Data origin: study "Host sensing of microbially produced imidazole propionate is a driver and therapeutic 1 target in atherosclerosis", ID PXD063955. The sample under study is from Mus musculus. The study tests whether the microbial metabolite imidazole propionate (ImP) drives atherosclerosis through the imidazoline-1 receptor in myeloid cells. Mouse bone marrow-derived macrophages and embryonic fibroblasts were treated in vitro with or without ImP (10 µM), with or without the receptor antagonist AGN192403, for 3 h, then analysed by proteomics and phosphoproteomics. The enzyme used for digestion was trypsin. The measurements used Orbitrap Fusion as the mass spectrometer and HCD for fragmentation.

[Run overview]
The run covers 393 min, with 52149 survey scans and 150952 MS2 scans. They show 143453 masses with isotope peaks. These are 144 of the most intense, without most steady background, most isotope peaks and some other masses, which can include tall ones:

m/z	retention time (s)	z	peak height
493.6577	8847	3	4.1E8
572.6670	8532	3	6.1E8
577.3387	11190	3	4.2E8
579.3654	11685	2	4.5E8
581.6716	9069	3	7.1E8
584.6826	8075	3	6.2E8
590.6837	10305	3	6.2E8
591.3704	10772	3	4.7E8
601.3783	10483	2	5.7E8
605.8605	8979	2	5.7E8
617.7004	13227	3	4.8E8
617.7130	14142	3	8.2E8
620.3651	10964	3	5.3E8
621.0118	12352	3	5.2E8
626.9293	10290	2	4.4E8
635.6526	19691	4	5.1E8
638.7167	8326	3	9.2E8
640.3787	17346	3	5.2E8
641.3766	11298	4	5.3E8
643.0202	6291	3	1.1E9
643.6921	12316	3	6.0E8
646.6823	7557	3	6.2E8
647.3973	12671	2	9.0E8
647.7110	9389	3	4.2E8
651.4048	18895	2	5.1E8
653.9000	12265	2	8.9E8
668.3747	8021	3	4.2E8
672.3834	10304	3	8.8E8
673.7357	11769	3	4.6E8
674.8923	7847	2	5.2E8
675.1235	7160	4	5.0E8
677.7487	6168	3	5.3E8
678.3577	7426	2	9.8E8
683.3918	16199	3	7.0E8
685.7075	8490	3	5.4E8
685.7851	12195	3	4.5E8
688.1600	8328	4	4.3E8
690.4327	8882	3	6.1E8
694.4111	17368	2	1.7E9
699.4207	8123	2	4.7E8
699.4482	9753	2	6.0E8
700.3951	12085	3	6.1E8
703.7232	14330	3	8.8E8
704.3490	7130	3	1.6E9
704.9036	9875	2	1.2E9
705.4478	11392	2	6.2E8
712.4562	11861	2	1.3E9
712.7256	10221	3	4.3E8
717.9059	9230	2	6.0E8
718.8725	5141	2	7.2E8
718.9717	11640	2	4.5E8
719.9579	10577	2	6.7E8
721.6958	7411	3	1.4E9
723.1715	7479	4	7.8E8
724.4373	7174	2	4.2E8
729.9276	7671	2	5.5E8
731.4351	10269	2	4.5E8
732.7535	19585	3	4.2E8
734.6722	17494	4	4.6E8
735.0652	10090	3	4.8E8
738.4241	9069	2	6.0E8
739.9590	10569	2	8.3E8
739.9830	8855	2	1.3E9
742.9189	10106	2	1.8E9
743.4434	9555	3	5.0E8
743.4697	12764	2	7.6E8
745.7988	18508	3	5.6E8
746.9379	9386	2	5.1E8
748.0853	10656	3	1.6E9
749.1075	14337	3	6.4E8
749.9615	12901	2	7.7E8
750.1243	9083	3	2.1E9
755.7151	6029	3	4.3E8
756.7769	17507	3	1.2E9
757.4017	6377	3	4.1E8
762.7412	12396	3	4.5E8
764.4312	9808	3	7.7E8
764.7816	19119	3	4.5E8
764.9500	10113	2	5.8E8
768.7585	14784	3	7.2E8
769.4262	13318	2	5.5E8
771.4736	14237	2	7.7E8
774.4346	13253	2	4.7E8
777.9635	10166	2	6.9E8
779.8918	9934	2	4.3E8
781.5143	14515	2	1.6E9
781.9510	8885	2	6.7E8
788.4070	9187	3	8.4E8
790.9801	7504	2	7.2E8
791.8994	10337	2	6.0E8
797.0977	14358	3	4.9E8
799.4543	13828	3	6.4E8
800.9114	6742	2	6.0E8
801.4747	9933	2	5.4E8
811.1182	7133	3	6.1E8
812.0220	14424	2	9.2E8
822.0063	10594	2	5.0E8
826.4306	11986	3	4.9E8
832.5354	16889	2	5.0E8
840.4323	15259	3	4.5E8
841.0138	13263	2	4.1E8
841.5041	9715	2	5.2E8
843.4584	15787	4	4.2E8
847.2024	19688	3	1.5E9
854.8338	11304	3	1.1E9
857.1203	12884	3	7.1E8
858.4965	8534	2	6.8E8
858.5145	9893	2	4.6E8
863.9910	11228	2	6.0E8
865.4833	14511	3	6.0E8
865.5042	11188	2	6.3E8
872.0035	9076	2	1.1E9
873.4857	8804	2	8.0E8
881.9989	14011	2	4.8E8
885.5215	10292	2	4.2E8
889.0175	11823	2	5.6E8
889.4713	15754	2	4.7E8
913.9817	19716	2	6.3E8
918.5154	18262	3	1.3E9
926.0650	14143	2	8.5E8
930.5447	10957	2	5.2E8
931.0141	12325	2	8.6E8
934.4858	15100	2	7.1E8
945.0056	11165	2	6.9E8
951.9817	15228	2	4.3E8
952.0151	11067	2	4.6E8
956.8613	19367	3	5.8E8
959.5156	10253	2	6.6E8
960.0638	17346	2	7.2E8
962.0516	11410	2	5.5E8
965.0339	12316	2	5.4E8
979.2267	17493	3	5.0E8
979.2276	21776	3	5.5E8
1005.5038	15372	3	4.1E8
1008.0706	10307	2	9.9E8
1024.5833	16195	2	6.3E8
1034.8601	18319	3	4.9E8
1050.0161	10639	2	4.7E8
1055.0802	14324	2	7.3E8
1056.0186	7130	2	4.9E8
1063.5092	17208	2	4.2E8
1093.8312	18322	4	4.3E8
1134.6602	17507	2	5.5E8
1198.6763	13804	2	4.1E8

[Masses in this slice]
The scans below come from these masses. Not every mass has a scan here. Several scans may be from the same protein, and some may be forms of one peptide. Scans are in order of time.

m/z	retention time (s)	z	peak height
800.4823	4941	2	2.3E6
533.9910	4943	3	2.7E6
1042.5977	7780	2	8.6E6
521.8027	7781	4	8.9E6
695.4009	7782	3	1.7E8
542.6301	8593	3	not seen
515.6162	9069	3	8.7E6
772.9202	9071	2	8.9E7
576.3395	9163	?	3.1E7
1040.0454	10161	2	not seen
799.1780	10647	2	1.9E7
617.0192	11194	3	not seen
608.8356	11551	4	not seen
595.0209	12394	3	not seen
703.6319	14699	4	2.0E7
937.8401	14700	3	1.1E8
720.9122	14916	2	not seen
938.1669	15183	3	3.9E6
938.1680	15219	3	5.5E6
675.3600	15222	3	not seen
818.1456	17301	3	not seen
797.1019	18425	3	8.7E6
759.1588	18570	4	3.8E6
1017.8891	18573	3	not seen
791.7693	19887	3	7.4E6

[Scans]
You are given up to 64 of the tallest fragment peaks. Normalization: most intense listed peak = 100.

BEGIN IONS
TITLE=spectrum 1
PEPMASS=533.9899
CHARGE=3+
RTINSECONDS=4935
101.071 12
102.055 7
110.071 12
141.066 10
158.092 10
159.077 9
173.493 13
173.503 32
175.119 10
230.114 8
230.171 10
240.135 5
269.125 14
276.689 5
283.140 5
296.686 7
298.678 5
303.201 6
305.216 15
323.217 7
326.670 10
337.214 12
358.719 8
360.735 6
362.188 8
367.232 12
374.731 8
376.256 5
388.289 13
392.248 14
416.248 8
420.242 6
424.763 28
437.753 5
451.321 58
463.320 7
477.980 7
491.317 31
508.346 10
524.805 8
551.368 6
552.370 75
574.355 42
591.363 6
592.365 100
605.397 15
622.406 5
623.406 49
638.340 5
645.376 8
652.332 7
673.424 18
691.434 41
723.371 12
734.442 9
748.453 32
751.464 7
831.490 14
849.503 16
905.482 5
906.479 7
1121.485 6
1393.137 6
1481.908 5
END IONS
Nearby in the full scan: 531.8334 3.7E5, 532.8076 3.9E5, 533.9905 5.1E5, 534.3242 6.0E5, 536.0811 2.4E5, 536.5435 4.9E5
Matched peaks: [(451.321, "y1 +K(+304.21)"), (552.370, "y2 +T"), (276.689, "y2^2"), (623.406, "y3 +A"), (751.464, "y4 +Q"), (392.248, "b1 +(+304.21)-S"), (491.317, "b2 +V"), (592.365, "b3 +T"), (691.434, "b4 +V"), (748.453, "b5 +G"), (849.503, "b6 +T"), (605.397, "y3-H2O"), (303.201, "y3-H2O^2"), (734.442, "y4-NH3"), (367.232, "y4-H2O^2"), (574.355, "b3-H2O"), (673.424, "b4-H2O"), (831.490, "b6-H2O"), (463.320, "a2"), (141.066, "internal GT-H2O"), (159.077, "internal GT"), (230.114, "internal TQ"), (101.071, "imm. Q"), (305.216, "whole tag")]
Leading candidate: (+304.21)-SVTVGTQATK(+304.21)
Confidence in the match: very strong, 99%

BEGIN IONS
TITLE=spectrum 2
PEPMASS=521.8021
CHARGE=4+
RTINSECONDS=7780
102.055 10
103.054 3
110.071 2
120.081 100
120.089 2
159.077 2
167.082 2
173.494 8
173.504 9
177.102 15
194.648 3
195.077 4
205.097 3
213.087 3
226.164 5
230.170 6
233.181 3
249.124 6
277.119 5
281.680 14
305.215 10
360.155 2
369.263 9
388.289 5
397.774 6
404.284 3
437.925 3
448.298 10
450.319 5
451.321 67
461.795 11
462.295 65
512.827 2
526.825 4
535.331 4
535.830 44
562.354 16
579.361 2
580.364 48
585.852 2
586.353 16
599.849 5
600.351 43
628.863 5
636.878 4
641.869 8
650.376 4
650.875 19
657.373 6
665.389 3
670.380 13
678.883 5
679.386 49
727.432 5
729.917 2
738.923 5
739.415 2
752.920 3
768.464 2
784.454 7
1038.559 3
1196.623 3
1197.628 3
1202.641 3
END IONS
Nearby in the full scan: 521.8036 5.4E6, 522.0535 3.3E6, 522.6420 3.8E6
Matched peaks: [(451.321, "y1 +K(+304.21)"), (226.164, "y1^2"), (580.364, "y2 +E"), (727.432, "y3 +F"), (784.454, "y4 +G"), (369.263, "b1^2 +(+304.21)-K(+304.21)"), (397.774, "b2^2 +G"), (462.295, "b3^2 +E"), (535.830, "b4^2 +F"), (600.351, "b5^2 +E"), (650.875, "b6^2 +T"), (679.386, "b7^2 +G"), (752.920, "b8^2 +F"), (562.354, "y2-H2O"), (281.680, "y2-H2O^2"), (526.825, "b4-H2O^2"), (641.869, "b6-H2O^2"), (670.380, "b7-H2O^2"), (159.077, "internal TG"), (177.102, "internal GF-CO"), (205.097, "internal GF"), (249.124, "internal EF-CO"), (277.119, "internal EF"), (102.055, "imm. E"), (120.081, "imm. F"), (305.215, "whole tag")]
Leading candidate: (+304.21)-K(+304.21)GEFETGFEK(+304.21)
Confidence in the match: very strong, 99%

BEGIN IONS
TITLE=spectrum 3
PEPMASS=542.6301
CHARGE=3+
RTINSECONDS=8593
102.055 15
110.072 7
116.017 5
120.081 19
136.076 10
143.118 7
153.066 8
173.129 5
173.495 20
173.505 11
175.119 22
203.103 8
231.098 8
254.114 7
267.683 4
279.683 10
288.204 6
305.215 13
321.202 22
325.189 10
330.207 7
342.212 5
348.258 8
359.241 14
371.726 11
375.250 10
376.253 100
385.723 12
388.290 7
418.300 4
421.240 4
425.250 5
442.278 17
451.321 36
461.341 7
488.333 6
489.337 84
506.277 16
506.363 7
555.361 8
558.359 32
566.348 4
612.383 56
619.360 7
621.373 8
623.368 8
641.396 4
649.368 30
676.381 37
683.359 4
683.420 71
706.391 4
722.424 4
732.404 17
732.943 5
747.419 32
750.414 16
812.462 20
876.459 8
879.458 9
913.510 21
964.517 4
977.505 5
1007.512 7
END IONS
Matched peaks: [(175.119, "y1 +R"), (288.204, "y2 +L"), (359.241, "y3 +A"), (506.277, "y4 +M(+15.99)"), (619.360, "y5 +L"), (676.381, "y6 +G"), (747.419, "y7 +A"), (876.459, "y8 +E"), (977.505, "y9 +T"), (376.253, "b1 +(+304.21)-A"), (489.337, "b2 +I"), (649.368, "b3 +C(+57.02)"), (750.414, "b4 +T"), (879.458, "b5 +E"), (1007.512, "b7 +AG"), (342.212, "y3-NH3"), (442.278, "y4-CH4SO"), (555.361, "y5-CH4SO"), (612.383, "y6-CH4SO"), (683.420, "y7-CH4SO"), (812.462, "y8-CH4SO"), (913.510, "y9-CH4SO"), (732.404, "b4-H2O"), (348.258, "a1"), (461.341, "a2"), (621.373, "a3"), (722.424, "a4"), (203.103, "internal TE-CO"), (231.098, "internal TE"), (102.055, "imm. E"), (305.215, "whole tag")]
Leading candidate: (+304.21)-AIC(+57.02)TEAGLM(+15.99)ALR
Confidence in the match: very strong, 99%

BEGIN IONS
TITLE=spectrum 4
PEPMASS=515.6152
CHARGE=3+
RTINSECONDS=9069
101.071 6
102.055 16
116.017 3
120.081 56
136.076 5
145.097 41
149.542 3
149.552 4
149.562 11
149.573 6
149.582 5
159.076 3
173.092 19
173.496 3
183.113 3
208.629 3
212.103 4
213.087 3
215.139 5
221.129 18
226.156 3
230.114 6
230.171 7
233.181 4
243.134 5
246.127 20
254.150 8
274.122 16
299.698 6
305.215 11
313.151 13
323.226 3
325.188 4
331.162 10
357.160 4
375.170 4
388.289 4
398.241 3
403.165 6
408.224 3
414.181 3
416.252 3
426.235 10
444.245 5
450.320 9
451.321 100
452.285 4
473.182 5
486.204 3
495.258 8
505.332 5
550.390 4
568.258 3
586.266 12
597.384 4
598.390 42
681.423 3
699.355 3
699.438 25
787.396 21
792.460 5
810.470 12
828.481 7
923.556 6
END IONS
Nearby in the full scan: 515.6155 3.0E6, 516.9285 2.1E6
Matched peaks: [(451.321, "y1 +K(+304.21)"), (598.390, "y2 +F"), (299.698, "y2^2"), (699.438, "y3 +T"), (828.481, "y4 +E"), (173.092, "b2 +TA"), (230.114, "b3 +G"), (331.162, "b4 +T"), (444.245, "b5 +I"), (681.423, "y3-H2O"), (810.470, "y4-H2O"), (923.556, "y5-H2O"), (212.103, "b3-H2O"), (313.151, "b4-H2O"), (426.235, "b5-H2O"), (586.266, "b6-H2O"), (699.355, "b7-H2O"), (145.097, "a2"), (416.252, "a5"), (159.076, "internal GT"), (215.139, "internal TI"), (243.134, "internal LE"), (246.127, "internal IC(+57.02)-CO"), (274.122, "internal IC(+57.02)"), (357.160, "internal TIC(+57.02)-H2O"), (375.170, "internal TIC(+57.02)"), (403.165, "internal C(+57.02)LE"), (102.055, "imm. E"), (120.081, "imm. F"), (305.215, "whole tag")]
Leading candidate: TAGTIC(+57.02)LETFK(+304.21)
Confidence in the match: very strong, 99%

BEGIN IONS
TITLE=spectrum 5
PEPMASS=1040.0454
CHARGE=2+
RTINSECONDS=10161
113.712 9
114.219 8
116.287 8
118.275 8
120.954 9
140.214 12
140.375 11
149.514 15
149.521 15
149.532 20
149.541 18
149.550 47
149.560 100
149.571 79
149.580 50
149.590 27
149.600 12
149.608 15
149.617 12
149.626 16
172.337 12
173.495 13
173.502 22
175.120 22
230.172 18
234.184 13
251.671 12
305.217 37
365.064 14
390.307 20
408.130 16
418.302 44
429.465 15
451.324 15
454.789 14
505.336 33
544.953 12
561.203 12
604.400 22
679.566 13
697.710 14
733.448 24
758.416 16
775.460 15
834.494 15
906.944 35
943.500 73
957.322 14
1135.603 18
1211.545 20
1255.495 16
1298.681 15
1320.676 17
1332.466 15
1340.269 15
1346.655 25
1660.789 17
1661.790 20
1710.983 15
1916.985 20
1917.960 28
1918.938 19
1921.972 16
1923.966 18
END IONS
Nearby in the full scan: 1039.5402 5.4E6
Matched peaks: none made
Leading candidate: no peptide assigned

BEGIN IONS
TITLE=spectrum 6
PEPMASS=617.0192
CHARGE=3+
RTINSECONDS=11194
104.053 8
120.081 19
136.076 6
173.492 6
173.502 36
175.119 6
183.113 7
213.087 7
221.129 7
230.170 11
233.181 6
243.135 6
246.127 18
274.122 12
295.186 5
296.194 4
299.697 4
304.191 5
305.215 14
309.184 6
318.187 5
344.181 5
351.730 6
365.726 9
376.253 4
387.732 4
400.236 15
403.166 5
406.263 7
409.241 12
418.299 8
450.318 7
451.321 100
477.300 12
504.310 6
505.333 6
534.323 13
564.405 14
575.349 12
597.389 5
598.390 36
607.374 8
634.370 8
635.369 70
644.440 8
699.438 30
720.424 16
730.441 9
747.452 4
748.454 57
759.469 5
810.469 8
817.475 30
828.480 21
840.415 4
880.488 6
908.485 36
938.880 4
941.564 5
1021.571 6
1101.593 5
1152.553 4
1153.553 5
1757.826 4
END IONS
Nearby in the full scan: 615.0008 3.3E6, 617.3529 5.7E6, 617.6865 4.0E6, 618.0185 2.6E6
Compared with scan 4, the neutral mass is about 304.21 Da heavier. Shared peaks include scan 4's y1, y2, y2^2, y3 and y4. Moved by the same mass: that scan's b2 to 477.300, b3 to 534.323, b4 to 635.369, b5 to 748.454.
Matched peaks: [(451.321, "y1 +K(+304.21)"), (598.390, "y2 +F"), (299.697, "y2^2"), (699.438, "y3 +T"), (828.480, "y4 +E"), (941.564, "y5 +L"), (1101.593, "y6 +C(+57.02)"), (406.263, "b1 +(+304.21)-T"), (477.300, "b2 +A"), (534.323, "b3 +G"), (635.369, "b4 +T"), (748.454, "b5 +I"), (908.485, "b6 +C(+57.02)"), (1021.571, "b7 +L"), (810.469, "y4-H2O"), (730.441, "b5-H2O"), (607.374, "a4"), (880.488, "a6"), (243.135, "internal LE"), (246.127, "internal IC(+57.02)-CO"), (274.122, "internal IC(+57.02)"), (344.181, "internal LET"), (403.166, "internal C(+57.02)LE"), (120.081, "imm. F"), (305.215, "whole tag")]
Leading candidate: (+304.21)-TAGTIC(+57.02)LETFK(+304.21)
Confidence in the match: very strong, 99%

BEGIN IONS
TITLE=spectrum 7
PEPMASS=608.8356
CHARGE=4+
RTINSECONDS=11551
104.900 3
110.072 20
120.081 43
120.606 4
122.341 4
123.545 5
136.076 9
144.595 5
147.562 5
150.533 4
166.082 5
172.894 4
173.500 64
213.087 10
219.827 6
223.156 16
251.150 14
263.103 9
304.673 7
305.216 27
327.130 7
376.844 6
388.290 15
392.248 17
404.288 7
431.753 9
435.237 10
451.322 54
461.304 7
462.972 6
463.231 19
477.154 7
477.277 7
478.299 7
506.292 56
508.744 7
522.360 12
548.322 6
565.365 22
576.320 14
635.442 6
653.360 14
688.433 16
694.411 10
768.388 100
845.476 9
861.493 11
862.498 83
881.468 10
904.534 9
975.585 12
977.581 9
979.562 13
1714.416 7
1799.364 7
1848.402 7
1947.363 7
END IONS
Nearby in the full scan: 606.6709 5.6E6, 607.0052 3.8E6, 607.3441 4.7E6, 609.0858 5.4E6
Matched peaks: [(451.322, "y1 +K(+304.21)"), (565.365, "y2 +N"), (694.411, "y3 +E"), (862.498, "y5 +PA"), (431.753, "y5^2"), (975.585, "y6 +L"), (392.248, "b1 +(+304.21)-S"), (506.292, "b2 +N"), (653.360, "b3 +F"), (768.388, "b4 +D"), (881.468, "b5 +L"), (845.476, "y5-NH3"), (478.299, "a2"), (213.087, "internal PD"), (223.156, "internal LH-CO"), (251.150, "internal LH"), (263.103, "internal FD"), (327.130, "internal NPD"), (463.231, "internal PDLH"), (576.320, "internal PDLHL"), (110.072, "imm. H"), (120.081, "imm. F"), (305.216, "whole tag")]
Leading candidate: (+304.21)-SNFDLNPDLHLPAENK(+304.21)
Confidence in the match: very strong, 99%

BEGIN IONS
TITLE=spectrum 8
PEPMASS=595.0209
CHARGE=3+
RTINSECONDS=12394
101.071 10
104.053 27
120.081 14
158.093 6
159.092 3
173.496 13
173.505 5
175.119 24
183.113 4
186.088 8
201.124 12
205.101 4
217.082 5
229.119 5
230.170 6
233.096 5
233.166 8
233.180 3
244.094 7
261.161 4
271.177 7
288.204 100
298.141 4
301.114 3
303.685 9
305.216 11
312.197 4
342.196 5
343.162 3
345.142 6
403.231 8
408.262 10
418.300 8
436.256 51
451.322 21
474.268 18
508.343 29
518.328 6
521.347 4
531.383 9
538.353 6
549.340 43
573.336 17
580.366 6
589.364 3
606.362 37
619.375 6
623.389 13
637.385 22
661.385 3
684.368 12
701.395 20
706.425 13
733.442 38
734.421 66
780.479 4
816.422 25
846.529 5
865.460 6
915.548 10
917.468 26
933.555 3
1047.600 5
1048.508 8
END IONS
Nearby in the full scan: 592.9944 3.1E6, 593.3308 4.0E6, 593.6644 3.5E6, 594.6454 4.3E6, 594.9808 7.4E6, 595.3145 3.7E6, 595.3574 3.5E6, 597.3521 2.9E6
Matched peaks: [(451.322, "y1 +K(+304.21)"), (508.343, "y2 +G"), (637.385, "y3 +E"), (418.300, "b1 +(+304.21)-L"), (531.383, "b2 +I"), (733.442, "b4 +SD"), (846.529, "b5 +L"), (933.555, "b6 +S"), (1047.600, "b7 +N"), (619.375, "y3-H2O"), (915.548, "b6-H2O"), (305.216, "whole tag")]
Leading candidate: (+304.21)-LISDLSNVEGK(+304.21)
Confidence in the match: very strong, 99%

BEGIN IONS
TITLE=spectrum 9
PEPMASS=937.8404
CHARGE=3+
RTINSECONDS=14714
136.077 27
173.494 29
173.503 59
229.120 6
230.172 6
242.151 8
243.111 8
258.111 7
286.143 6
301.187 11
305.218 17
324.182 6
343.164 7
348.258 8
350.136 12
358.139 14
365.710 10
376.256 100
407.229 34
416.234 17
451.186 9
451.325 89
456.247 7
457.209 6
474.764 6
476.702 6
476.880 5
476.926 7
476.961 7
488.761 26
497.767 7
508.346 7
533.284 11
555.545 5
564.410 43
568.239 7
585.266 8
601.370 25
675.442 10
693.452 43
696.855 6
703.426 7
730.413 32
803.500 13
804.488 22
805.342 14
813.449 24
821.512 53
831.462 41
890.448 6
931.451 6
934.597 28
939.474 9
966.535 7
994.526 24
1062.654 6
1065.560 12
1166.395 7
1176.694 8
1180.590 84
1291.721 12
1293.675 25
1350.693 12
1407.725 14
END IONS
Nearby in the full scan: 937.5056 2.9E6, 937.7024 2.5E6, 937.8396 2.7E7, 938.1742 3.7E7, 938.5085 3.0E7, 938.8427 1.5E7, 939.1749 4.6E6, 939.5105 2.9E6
Matched peaks: [(451.325, "y1 +K(+304.21)"), (564.410, "y2 +I"), (693.452, "y3 +E"), (821.512, "y4 +Q"), (934.597, "y5 +I"), (1062.654, "y6 +Q"), (1176.694, "y7 +N"), (1291.721, "y8 +D"), (376.256, "b1 +(+304.21)-A"), (601.370, "b3 +PQ"), (730.413, "b4 +E"), (831.462, "b5 +T"), (994.526, "b6 +Y"), (1065.560, "b7 +A"), (1180.590, "b8 +D"), (1293.675, "b9 +I"), (1350.693, "b10 +G"), (1407.725, "b11 +G"), (675.442, "y3-H2O"), (803.500, "y4-H2O"), (804.488, "y4-NH3"), (813.449, "b5-H2O"), (348.258, "a1"), (966.535, "a6"), (229.120, "internal DI"), (242.151, "internal QI"), (243.111, "internal NQ"), (258.111, "internal QE"), (286.143, "internal DIG"), (343.164, "internal LDN"), (350.136, "internal YAD"), (358.139, "internal DNQ"), (451.186, "internal TYAD"), (136.077, "imm. Y"), (305.218, "whole tag")]
Leading candidate: (+304.21)-APQETYADIGGLDNQIQEIK(+304.21)
Confidence in the match: very strong, 99%

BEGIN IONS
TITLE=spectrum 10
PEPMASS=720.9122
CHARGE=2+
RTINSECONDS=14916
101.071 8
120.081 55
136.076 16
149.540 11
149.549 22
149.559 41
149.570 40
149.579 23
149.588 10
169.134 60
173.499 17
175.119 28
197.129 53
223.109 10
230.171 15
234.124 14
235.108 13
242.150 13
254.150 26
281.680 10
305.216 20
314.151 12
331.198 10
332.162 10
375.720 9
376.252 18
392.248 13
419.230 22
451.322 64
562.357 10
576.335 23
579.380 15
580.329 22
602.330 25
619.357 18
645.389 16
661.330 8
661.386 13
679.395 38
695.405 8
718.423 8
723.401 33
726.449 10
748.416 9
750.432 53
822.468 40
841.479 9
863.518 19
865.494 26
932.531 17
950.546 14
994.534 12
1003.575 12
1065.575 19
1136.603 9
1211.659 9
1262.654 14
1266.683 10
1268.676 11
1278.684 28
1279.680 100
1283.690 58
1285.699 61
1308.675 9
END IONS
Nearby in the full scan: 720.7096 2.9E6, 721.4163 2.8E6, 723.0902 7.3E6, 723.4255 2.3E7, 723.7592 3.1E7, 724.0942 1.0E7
Matched peaks: [(175.119, "y1 +R"), (619.357, "y5"), (718.423, "y6 +V"), (865.494, "y7 +F"), (994.534, "y8 +E"), (1065.575, "y9 +A"), (376.252, "b1 +(+304.21)-A"), (576.335, "b3 +AE"), (723.401, "b4 +F"), (822.468, "b5 +V"), (602.330, "y5-NH3"), (695.405, "a4"), (314.151, "internal PSF-H2O"), (332.162, "internal PSF"), (120.081, "imm. F"), (305.216, "whole tag")]
Leading candidate: (+304.21)-AAEFVPSFLR
Confidence in the match: very strong, 99%

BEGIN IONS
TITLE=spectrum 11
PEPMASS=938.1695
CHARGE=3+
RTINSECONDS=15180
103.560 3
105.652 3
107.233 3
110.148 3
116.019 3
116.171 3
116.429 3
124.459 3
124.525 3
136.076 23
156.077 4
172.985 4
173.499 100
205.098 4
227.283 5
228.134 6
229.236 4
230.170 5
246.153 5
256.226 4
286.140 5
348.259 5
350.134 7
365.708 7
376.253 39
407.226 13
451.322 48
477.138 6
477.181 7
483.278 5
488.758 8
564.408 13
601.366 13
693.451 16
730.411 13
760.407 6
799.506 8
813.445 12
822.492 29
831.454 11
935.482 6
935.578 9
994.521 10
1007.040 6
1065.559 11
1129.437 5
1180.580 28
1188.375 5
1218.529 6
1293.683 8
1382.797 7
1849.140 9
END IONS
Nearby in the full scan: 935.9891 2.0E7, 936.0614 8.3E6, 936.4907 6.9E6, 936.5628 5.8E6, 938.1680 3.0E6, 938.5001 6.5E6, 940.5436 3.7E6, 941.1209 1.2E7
Against scan 9, this peptide measures about 0.99 Da heavier. Recurring here: scan 9's b4, b5, b6, b7, b8, y1, y2 and y3. Moved by the same mass: that scan's y4 to 822.492, y5 to 935.578.
Matched peaks: [(451.322, "y1 +K(+304.21)"), (564.408, "y2 +I"), (693.451, "y3 +E"), (822.492, "y4 +Q(+0.98)"), (935.578, "y5 +I"), (376.253, "b1 +(+304.21)-A"), (601.366, "b3 +PQ"), (730.411, "b4 +E"), (831.454, "b5 +T"), (994.521, "b6 +Y"), (1065.559, "b7 +A"), (1180.580, "b8 +D"), (813.445, "b5-H2O"), (348.259, "a1"), (228.134, "internal IGG"), (286.140, "internal DIG"), (350.134, "internal YAD"), (136.076, "imm. Y")]
Leading candidate: (+304.21)-APQETYADIGGLDNQIQ(+0.98)EIK(+304.21)
Confidence in the match: very strong, 99%

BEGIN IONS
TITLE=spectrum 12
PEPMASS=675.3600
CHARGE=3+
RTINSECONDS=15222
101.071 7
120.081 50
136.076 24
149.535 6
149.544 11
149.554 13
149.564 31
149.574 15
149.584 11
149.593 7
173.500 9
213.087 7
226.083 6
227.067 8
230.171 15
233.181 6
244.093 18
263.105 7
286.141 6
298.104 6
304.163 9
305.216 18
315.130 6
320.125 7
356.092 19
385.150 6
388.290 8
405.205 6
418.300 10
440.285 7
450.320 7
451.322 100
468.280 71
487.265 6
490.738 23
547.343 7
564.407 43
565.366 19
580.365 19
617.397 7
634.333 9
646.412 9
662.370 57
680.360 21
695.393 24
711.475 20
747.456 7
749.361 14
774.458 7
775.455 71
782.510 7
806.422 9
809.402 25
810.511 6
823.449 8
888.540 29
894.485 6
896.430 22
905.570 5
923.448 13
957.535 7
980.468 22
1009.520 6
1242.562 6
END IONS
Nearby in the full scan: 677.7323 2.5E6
Matched peaks: [(451.322, "y1 +K(+304.21)"), (564.407, "y2 +L"), (711.475, "y3 +F"), (782.510, "y4 +A"), (468.280, "b1 +(+304.21)-Y"), (680.360, "b3 +PD"), (809.402, "b4 +E"), (923.448, "b5 +N"), (980.468, "b6 +G"), (1242.562, "b8 +FD"), (440.285, "a1"), (320.125, "internal GFD"), (120.081, "imm. F"), (136.076, "imm. Y"), (305.216, "whole tag")]
Leading candidate: (+304.21)-YPDENGFDAFLK(+304.21)
Confidence in the match: very strong, 99%
Another precursor seems to contribute: (+304.21)-LEDLLQDAQDEK(+304.21) (3+), giving b2 547.343, y2 580.365, b3 662.370, y3 695.393, b4 775.455, y4 823.449, b5 888.540, y5 894.485, y6 1009.520

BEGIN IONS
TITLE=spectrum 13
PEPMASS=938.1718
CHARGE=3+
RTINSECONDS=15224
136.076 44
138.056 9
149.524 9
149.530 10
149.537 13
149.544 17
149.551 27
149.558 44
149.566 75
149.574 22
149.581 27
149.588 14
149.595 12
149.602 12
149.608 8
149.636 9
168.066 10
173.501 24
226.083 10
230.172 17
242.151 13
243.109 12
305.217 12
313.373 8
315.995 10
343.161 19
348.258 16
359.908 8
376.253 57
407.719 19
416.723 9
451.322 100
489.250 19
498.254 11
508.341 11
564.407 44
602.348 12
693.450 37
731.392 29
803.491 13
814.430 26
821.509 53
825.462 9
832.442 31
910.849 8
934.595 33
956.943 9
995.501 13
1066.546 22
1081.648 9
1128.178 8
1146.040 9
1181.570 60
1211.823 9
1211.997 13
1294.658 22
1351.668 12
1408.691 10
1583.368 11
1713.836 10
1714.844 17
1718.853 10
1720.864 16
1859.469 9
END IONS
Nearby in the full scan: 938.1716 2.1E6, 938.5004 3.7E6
Same precursor as scan 11. A modification may sit on another residue here, which would move the fragments between the two sites. Recurring here: scan 11's b1, y1, y2 and y3.
Matched peaks: [(451.322, "y1 +K(+304.21)"), (564.407, "y2 +I"), (693.450, "y3 +E"), (821.509, "y4 +Q"), (934.595, "y5 +I"), (376.253, "b1 +(+304.21)-A"), (602.348, "b3 +PQ(+0.98)"), (731.392, "b4 +E"), (832.442, "b5 +T"), (995.501, "b6 +Y"), (1066.546, "b7 +A"), (1181.570, "b8 +D"), (1294.658, "b9 +I"), (1351.668, "b10 +G"), (1408.691, "b11 +G"), (803.491, "y4-H2O"), (814.430, "b5-H2O"), (348.258, "a1"), (242.151, "internal QI"), (243.109, "internal NQ"), (343.161, "internal LDN"), (136.076, "imm. Y"), (305.217, "whole tag")]
Leading candidate: (+304.21)-APQ(+0.98)ETYADIGGLDNQIQEIK(+304.21)
Confidence in the match: strong, 95%

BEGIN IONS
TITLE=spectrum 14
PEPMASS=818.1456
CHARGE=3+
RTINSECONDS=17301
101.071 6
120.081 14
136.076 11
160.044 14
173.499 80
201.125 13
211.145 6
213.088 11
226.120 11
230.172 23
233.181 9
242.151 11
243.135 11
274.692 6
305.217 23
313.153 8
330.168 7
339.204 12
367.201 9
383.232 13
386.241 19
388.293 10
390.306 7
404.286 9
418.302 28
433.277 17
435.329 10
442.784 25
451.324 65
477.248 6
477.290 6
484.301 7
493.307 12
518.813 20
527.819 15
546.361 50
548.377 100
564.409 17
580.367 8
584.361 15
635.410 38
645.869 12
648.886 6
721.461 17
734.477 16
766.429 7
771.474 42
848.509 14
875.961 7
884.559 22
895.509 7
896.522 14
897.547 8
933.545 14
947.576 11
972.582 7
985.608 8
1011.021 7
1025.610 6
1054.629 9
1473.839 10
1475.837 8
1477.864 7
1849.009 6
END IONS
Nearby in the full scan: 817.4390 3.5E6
Matched peaks: [(451.324, "y1 +K(+304.21)"), (548.377, "y2 +P"), (274.692, "y2^2"), (635.410, "y3 +S"), (734.477, "y4 +V"), (897.547, "y5 +Y"), (1025.610, "y6 +Q"), (433.277, "b1 +(+304.21)-Q"), (546.361, "b2 +L"), (771.474, "b4 +PQ"), (884.559, "b5 +L"), (985.608, "b6 +T"), (896.522, "y13-H2O^2"), (1054.629, "b7-H2O"), (330.168, "internal SLE"), (339.204, "internal LPQ"), (101.071, "imm. Q"), (136.076, "imm. Y"), (305.217, "whole tag")]
Leading candidate: (+304.21)-QLPQLTSLELQYVSPK(+304.21)
Confidence in the match: very strong, 99%

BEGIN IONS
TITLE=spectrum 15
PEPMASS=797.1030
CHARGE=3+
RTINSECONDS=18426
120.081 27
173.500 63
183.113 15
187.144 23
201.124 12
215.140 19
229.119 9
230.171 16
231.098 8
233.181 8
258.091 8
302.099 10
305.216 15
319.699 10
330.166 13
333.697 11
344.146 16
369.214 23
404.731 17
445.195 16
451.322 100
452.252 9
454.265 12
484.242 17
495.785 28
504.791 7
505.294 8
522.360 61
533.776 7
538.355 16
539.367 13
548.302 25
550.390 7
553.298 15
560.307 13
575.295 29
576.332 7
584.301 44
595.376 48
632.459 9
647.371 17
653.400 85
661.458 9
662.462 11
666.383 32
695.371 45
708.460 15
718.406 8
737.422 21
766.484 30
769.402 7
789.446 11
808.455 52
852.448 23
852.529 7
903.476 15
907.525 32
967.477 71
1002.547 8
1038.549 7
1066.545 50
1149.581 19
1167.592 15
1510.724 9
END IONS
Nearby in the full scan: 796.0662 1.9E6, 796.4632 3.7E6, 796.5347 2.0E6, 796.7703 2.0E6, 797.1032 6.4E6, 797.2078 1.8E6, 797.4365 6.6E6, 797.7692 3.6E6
Matched peaks: [(451.322, "y1 +K(+304.21)"), (522.360, "y2 +A"), (653.400, "y3 +M"), (766.484, "y4 +I"), (452.252, "b1 +(+304.21)-M(+15.99)"), (553.298, "b2 +T"), (666.383, "b3 +L"), (737.422, "b4 +A"), (852.448, "b5 +D"), (967.477, "b6 +D"), (1066.545, "b7 +V"), (1167.592, "b8 +T"), (1510.724, "b11 +LDD"), (903.476, "b6-CH4SO"), (1002.547, "b7-CH4SO"), (1149.581, "b8-H2O"), (1038.549, "a7"), (302.099, "internal ADD"), (330.166, "internal TLD"), (344.146, "internal LDD"), (445.195, "internal TLDD"), (305.216, "whole tag")]
Leading candidate: (+304.21)-M(+15.99)TLADDVTLDDLIMAK(+304.21)
Confidence in the match: very strong, 99%
Another precursor seems to contribute: (+304.21)-GADFLVTEVENGGSLGSK(+304.21) (3+), giving y2 538.355, b3 548.302, y3 595.376, b4 695.371, y4 708.460, b5 808.455, b6 907.525

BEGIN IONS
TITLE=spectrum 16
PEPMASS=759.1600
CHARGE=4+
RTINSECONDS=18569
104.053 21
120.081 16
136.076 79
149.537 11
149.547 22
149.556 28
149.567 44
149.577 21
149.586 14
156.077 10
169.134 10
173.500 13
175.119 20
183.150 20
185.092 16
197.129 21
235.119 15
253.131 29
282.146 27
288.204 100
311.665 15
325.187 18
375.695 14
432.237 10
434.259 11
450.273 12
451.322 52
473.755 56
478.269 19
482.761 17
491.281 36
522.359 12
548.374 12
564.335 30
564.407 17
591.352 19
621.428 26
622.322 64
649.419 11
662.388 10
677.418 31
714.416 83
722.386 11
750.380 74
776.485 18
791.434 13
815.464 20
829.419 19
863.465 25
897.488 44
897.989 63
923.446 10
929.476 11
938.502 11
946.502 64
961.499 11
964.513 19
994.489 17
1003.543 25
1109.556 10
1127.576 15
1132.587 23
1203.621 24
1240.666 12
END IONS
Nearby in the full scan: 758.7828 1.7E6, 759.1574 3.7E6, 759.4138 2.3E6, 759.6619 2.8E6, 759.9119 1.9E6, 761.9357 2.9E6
Matched peaks: [(175.119, "y1 +R"), (288.204, "y2 +I"), (714.416, "y6"), (815.464, "y7 +T"), (1003.543, "y9 +ST"), (1132.587, "y10 +E"), (1203.621, "y11 +A"), (897.488, "y17^2"), (434.259, "b1 +(+304.21)-E"), (491.281, "b2 +G"), (622.322, "b3 +M"), (750.380, "b4 +Q"), (863.465, "b5 +L"), (964.513, "b6 +T"), (1127.576, "b7 +Y"), (1240.666, "b8 +L"), (791.434, "y15-H2O^2"), (946.502, "b6-H2O"), (1109.556, "b7-H2O"), (722.386, "a4"), (169.134, "internal PV-CO"), (185.092, "internal PS"), (197.129, "internal PV"), (282.146, "internal PPS"), (478.269, "internal PPSPV"), (591.352, "internal PPSPVL"), (104.053, "imm. M"), (136.076, "imm. Y"), (897.989, "y17^2 iso1")]
Leading candidate: (+304.21)-EGMQLTYLPPSPVLAESTTPITDIR
Confidence in the match: very strong, 99%

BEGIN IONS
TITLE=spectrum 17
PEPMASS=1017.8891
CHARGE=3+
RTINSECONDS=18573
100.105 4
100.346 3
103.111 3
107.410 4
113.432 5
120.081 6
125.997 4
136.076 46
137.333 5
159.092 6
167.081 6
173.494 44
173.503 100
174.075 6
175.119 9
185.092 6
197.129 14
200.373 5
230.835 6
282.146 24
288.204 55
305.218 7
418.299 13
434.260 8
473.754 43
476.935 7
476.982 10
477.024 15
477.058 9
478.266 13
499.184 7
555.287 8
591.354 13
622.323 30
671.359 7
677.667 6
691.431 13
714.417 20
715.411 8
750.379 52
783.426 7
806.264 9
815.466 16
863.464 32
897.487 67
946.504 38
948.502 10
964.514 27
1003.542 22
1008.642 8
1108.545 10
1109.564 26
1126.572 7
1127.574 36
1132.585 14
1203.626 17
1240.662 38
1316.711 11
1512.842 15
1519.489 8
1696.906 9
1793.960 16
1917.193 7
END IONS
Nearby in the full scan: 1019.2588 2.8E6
Matched peaks: [(175.119, "y1 +R"), (288.204, "y2 +I"), (714.417, "y6"), (815.466, "y7 +T"), (1003.542, "y9 +ST"), (1132.585, "y10 +E"), (1203.626, "y11 +A"), (1316.711, "y12 +L"), (1512.842, "y14 +PV"), (1696.906, "y16 +PS"), (434.260, "b1 +(+304.21)-E"), (622.323, "b3 +GM"), (750.379, "b4 +Q"), (863.464, "b5 +L"), (964.514, "b6 +T"), (1127.574, "b7 +Y"), (1240.662, "b8 +L"), (946.504, "b6-H2O"), (1109.564, "b7-H2O"), (167.081, "internal PS-H2O"), (185.092, "internal PS"), (197.129, "internal PV"), (282.146, "internal PSP"), (136.076, "imm. Y"), (305.218, "whole tag")]
Leading candidate: (+304.21)-EGMQLTYLP(+15.99)PSPVLAESTTPITDIR as its M+2 isotope
Confidence in the match: moderate, 65%
Other candidates: (+304.21)-EGMQLTYLPP(+15.99)SPVLAESTTPITDIR as its M+2 isotope [very weak, 20%]
Positional isomers that this scan does not fully resolve.

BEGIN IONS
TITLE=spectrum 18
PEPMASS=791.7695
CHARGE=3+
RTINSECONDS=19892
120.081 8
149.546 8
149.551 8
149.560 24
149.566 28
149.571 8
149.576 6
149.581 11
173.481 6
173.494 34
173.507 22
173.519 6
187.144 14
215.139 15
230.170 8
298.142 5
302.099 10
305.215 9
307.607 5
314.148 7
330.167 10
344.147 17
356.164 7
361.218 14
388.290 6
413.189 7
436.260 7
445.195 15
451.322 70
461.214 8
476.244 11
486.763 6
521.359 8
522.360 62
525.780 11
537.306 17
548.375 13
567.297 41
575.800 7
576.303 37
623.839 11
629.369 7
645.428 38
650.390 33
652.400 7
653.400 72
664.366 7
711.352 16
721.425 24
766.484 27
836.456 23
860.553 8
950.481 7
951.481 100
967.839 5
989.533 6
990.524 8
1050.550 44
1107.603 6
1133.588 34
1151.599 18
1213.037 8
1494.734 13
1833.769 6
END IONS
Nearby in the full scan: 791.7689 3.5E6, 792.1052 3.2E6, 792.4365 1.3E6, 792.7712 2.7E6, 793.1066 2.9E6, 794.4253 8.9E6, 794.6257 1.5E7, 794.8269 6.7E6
Compared with scan 15, the neutral mass is about 16.00 Da lighter. Shared peaks include that scan's y1, y2, y3 and y4. Moved by the same mass: scan 15's b1 to 436.260, b2 to 537.306, b3 to 650.390, b4 to 721.425, b5 to 836.456.
Matched peaks: [(451.322, "y1 +K(+304.21)"), (522.360, "y2 +A"), (653.400, "y3 +M"), (766.484, "y4 +I"), (436.260, "b1 +(+304.21)-M"), (537.306, "b2 +T"), (650.390, "b3 +L"), (721.425, "b4 +A"), (836.456, "b5 +D"), (951.481, "b6 +D"), (1050.550, "b7 +V"), (1151.599, "b8 +T"), (1494.734, "b11 +LDD"), (1133.588, "b8-H2O"), (187.144, "internal TL-CO"), (215.139, "internal TL"), (302.099, "internal ADD"), (330.167, "internal TLD"), (344.147, "internal LDD"), (445.195, "internal TLDD"), (305.215, "whole tag")]
Leading candidate: (+304.21)-MTLADDVTLDDLIMAK(+304.21)
Confidence in the match: very strong, 99%

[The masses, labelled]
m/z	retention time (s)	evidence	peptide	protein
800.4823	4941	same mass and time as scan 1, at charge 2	(+304.21)-SVTVGTQATK(+304.21)	Nrdc
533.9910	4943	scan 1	(+304.21)-SVTVGTQATK(+304.21)	Nrdc
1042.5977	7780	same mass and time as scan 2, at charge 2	(+304.21)-K(+304.21)GEFETGFEK(+304.21)	Gspt1 (or a close relative)
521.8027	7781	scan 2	(+304.21)-K(+304.21)GEFETGFEK(+304.21)	Gspt1 (or a close relative)
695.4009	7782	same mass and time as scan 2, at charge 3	(+304.21)-K(+304.21)GEFETGFEK(+304.21)	Gspt1 (or a close relative)
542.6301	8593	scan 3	(+304.21)-AIC(+57.02)TEAGLM(+15.99)ALR	Psmc1
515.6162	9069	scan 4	TAGTIC(+57.02)LETFK(+304.21)	Gspt1 (or a close relative)
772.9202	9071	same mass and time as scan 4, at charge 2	TAGTIC(+57.02)LETFK(+304.21)	Gspt1 (or a close relative)
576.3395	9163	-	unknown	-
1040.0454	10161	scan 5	unknown	-
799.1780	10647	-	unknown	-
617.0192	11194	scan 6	(+304.21)-TAGTIC(+57.02)LETFK(+304.21)	Gspt1 (or a close relative)
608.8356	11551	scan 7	(+304.21)-SNFDLNPDLHLPAENK(+304.21)	Nrdc
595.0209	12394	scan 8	(+304.21)-LISDLSNVEGK(+304.21)	Nrdc
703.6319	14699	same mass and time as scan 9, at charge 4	(+304.21)-APQETYADIGGLDNQIQEIK(+304.21)	Psmc1
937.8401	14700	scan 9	(+304.21)-APQETYADIGGLDNQIQEIK(+304.21)	Psmc1
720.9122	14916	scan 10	(+304.21)-AAEFVPSFLR	Gspt1
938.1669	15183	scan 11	(+304.21)-APQETYADIGGLDNQIQ(+0.98)EIK(+304.21)	Psmc1
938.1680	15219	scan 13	(+304.21)-APQ(+0.98)ETYADIGGLDNQIQEIK(+304.21)	Psmc1
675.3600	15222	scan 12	(+304.21)-YPDENGFDAFLK(+304.21)	Nrdc
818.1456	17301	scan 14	(+304.21)-QLPQLTSLELQYVSPK(+304.21)	Mtor
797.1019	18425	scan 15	(+304.21)-M(+15.99)TLADDVTLDDLIMAK(+304.21)	Psmc1
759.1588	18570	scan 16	(+304.21)-EGMQLTYLPPSPVLAESTTPITDIR	Nrdc
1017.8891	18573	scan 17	(+304.21)-EGMQLTYLP(+15.99)PSPVLAESTTPITDIR as its M+2 isotope (site uncertain)	Nrdc
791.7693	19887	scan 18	(+304.21)-MTLADDVTLDDLIMAK(+304.21)	Psmc1

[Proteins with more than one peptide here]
- Scans 1, 7, 8, 12, 16 and 17: 5 peptides of Nardilysin (Nrdc, Q8BHG1). These scans cover residues 123-133, 257-268, 657-672, 987-996 and 1121-1145 of its 1161 residues.
- Scans 2, 4, 6 and 10: 3 peptides of Eukaryotic peptide chain release factor GTP-binding subunit ERF3A (Gspt1, Q8R050). These scans cover residues 82-91, 324-333 and 596-606 of its 636 residues. 2 of the peptides could also come from a close relative.
- Scans 3, 9, 11, 13, 15 and 18: 3 peptides of 26S proteasome regulatory subunit 4 (Psmc1, P62192). These scans cover residues 179-198, 372-387 and 397-408 of its 440 residues.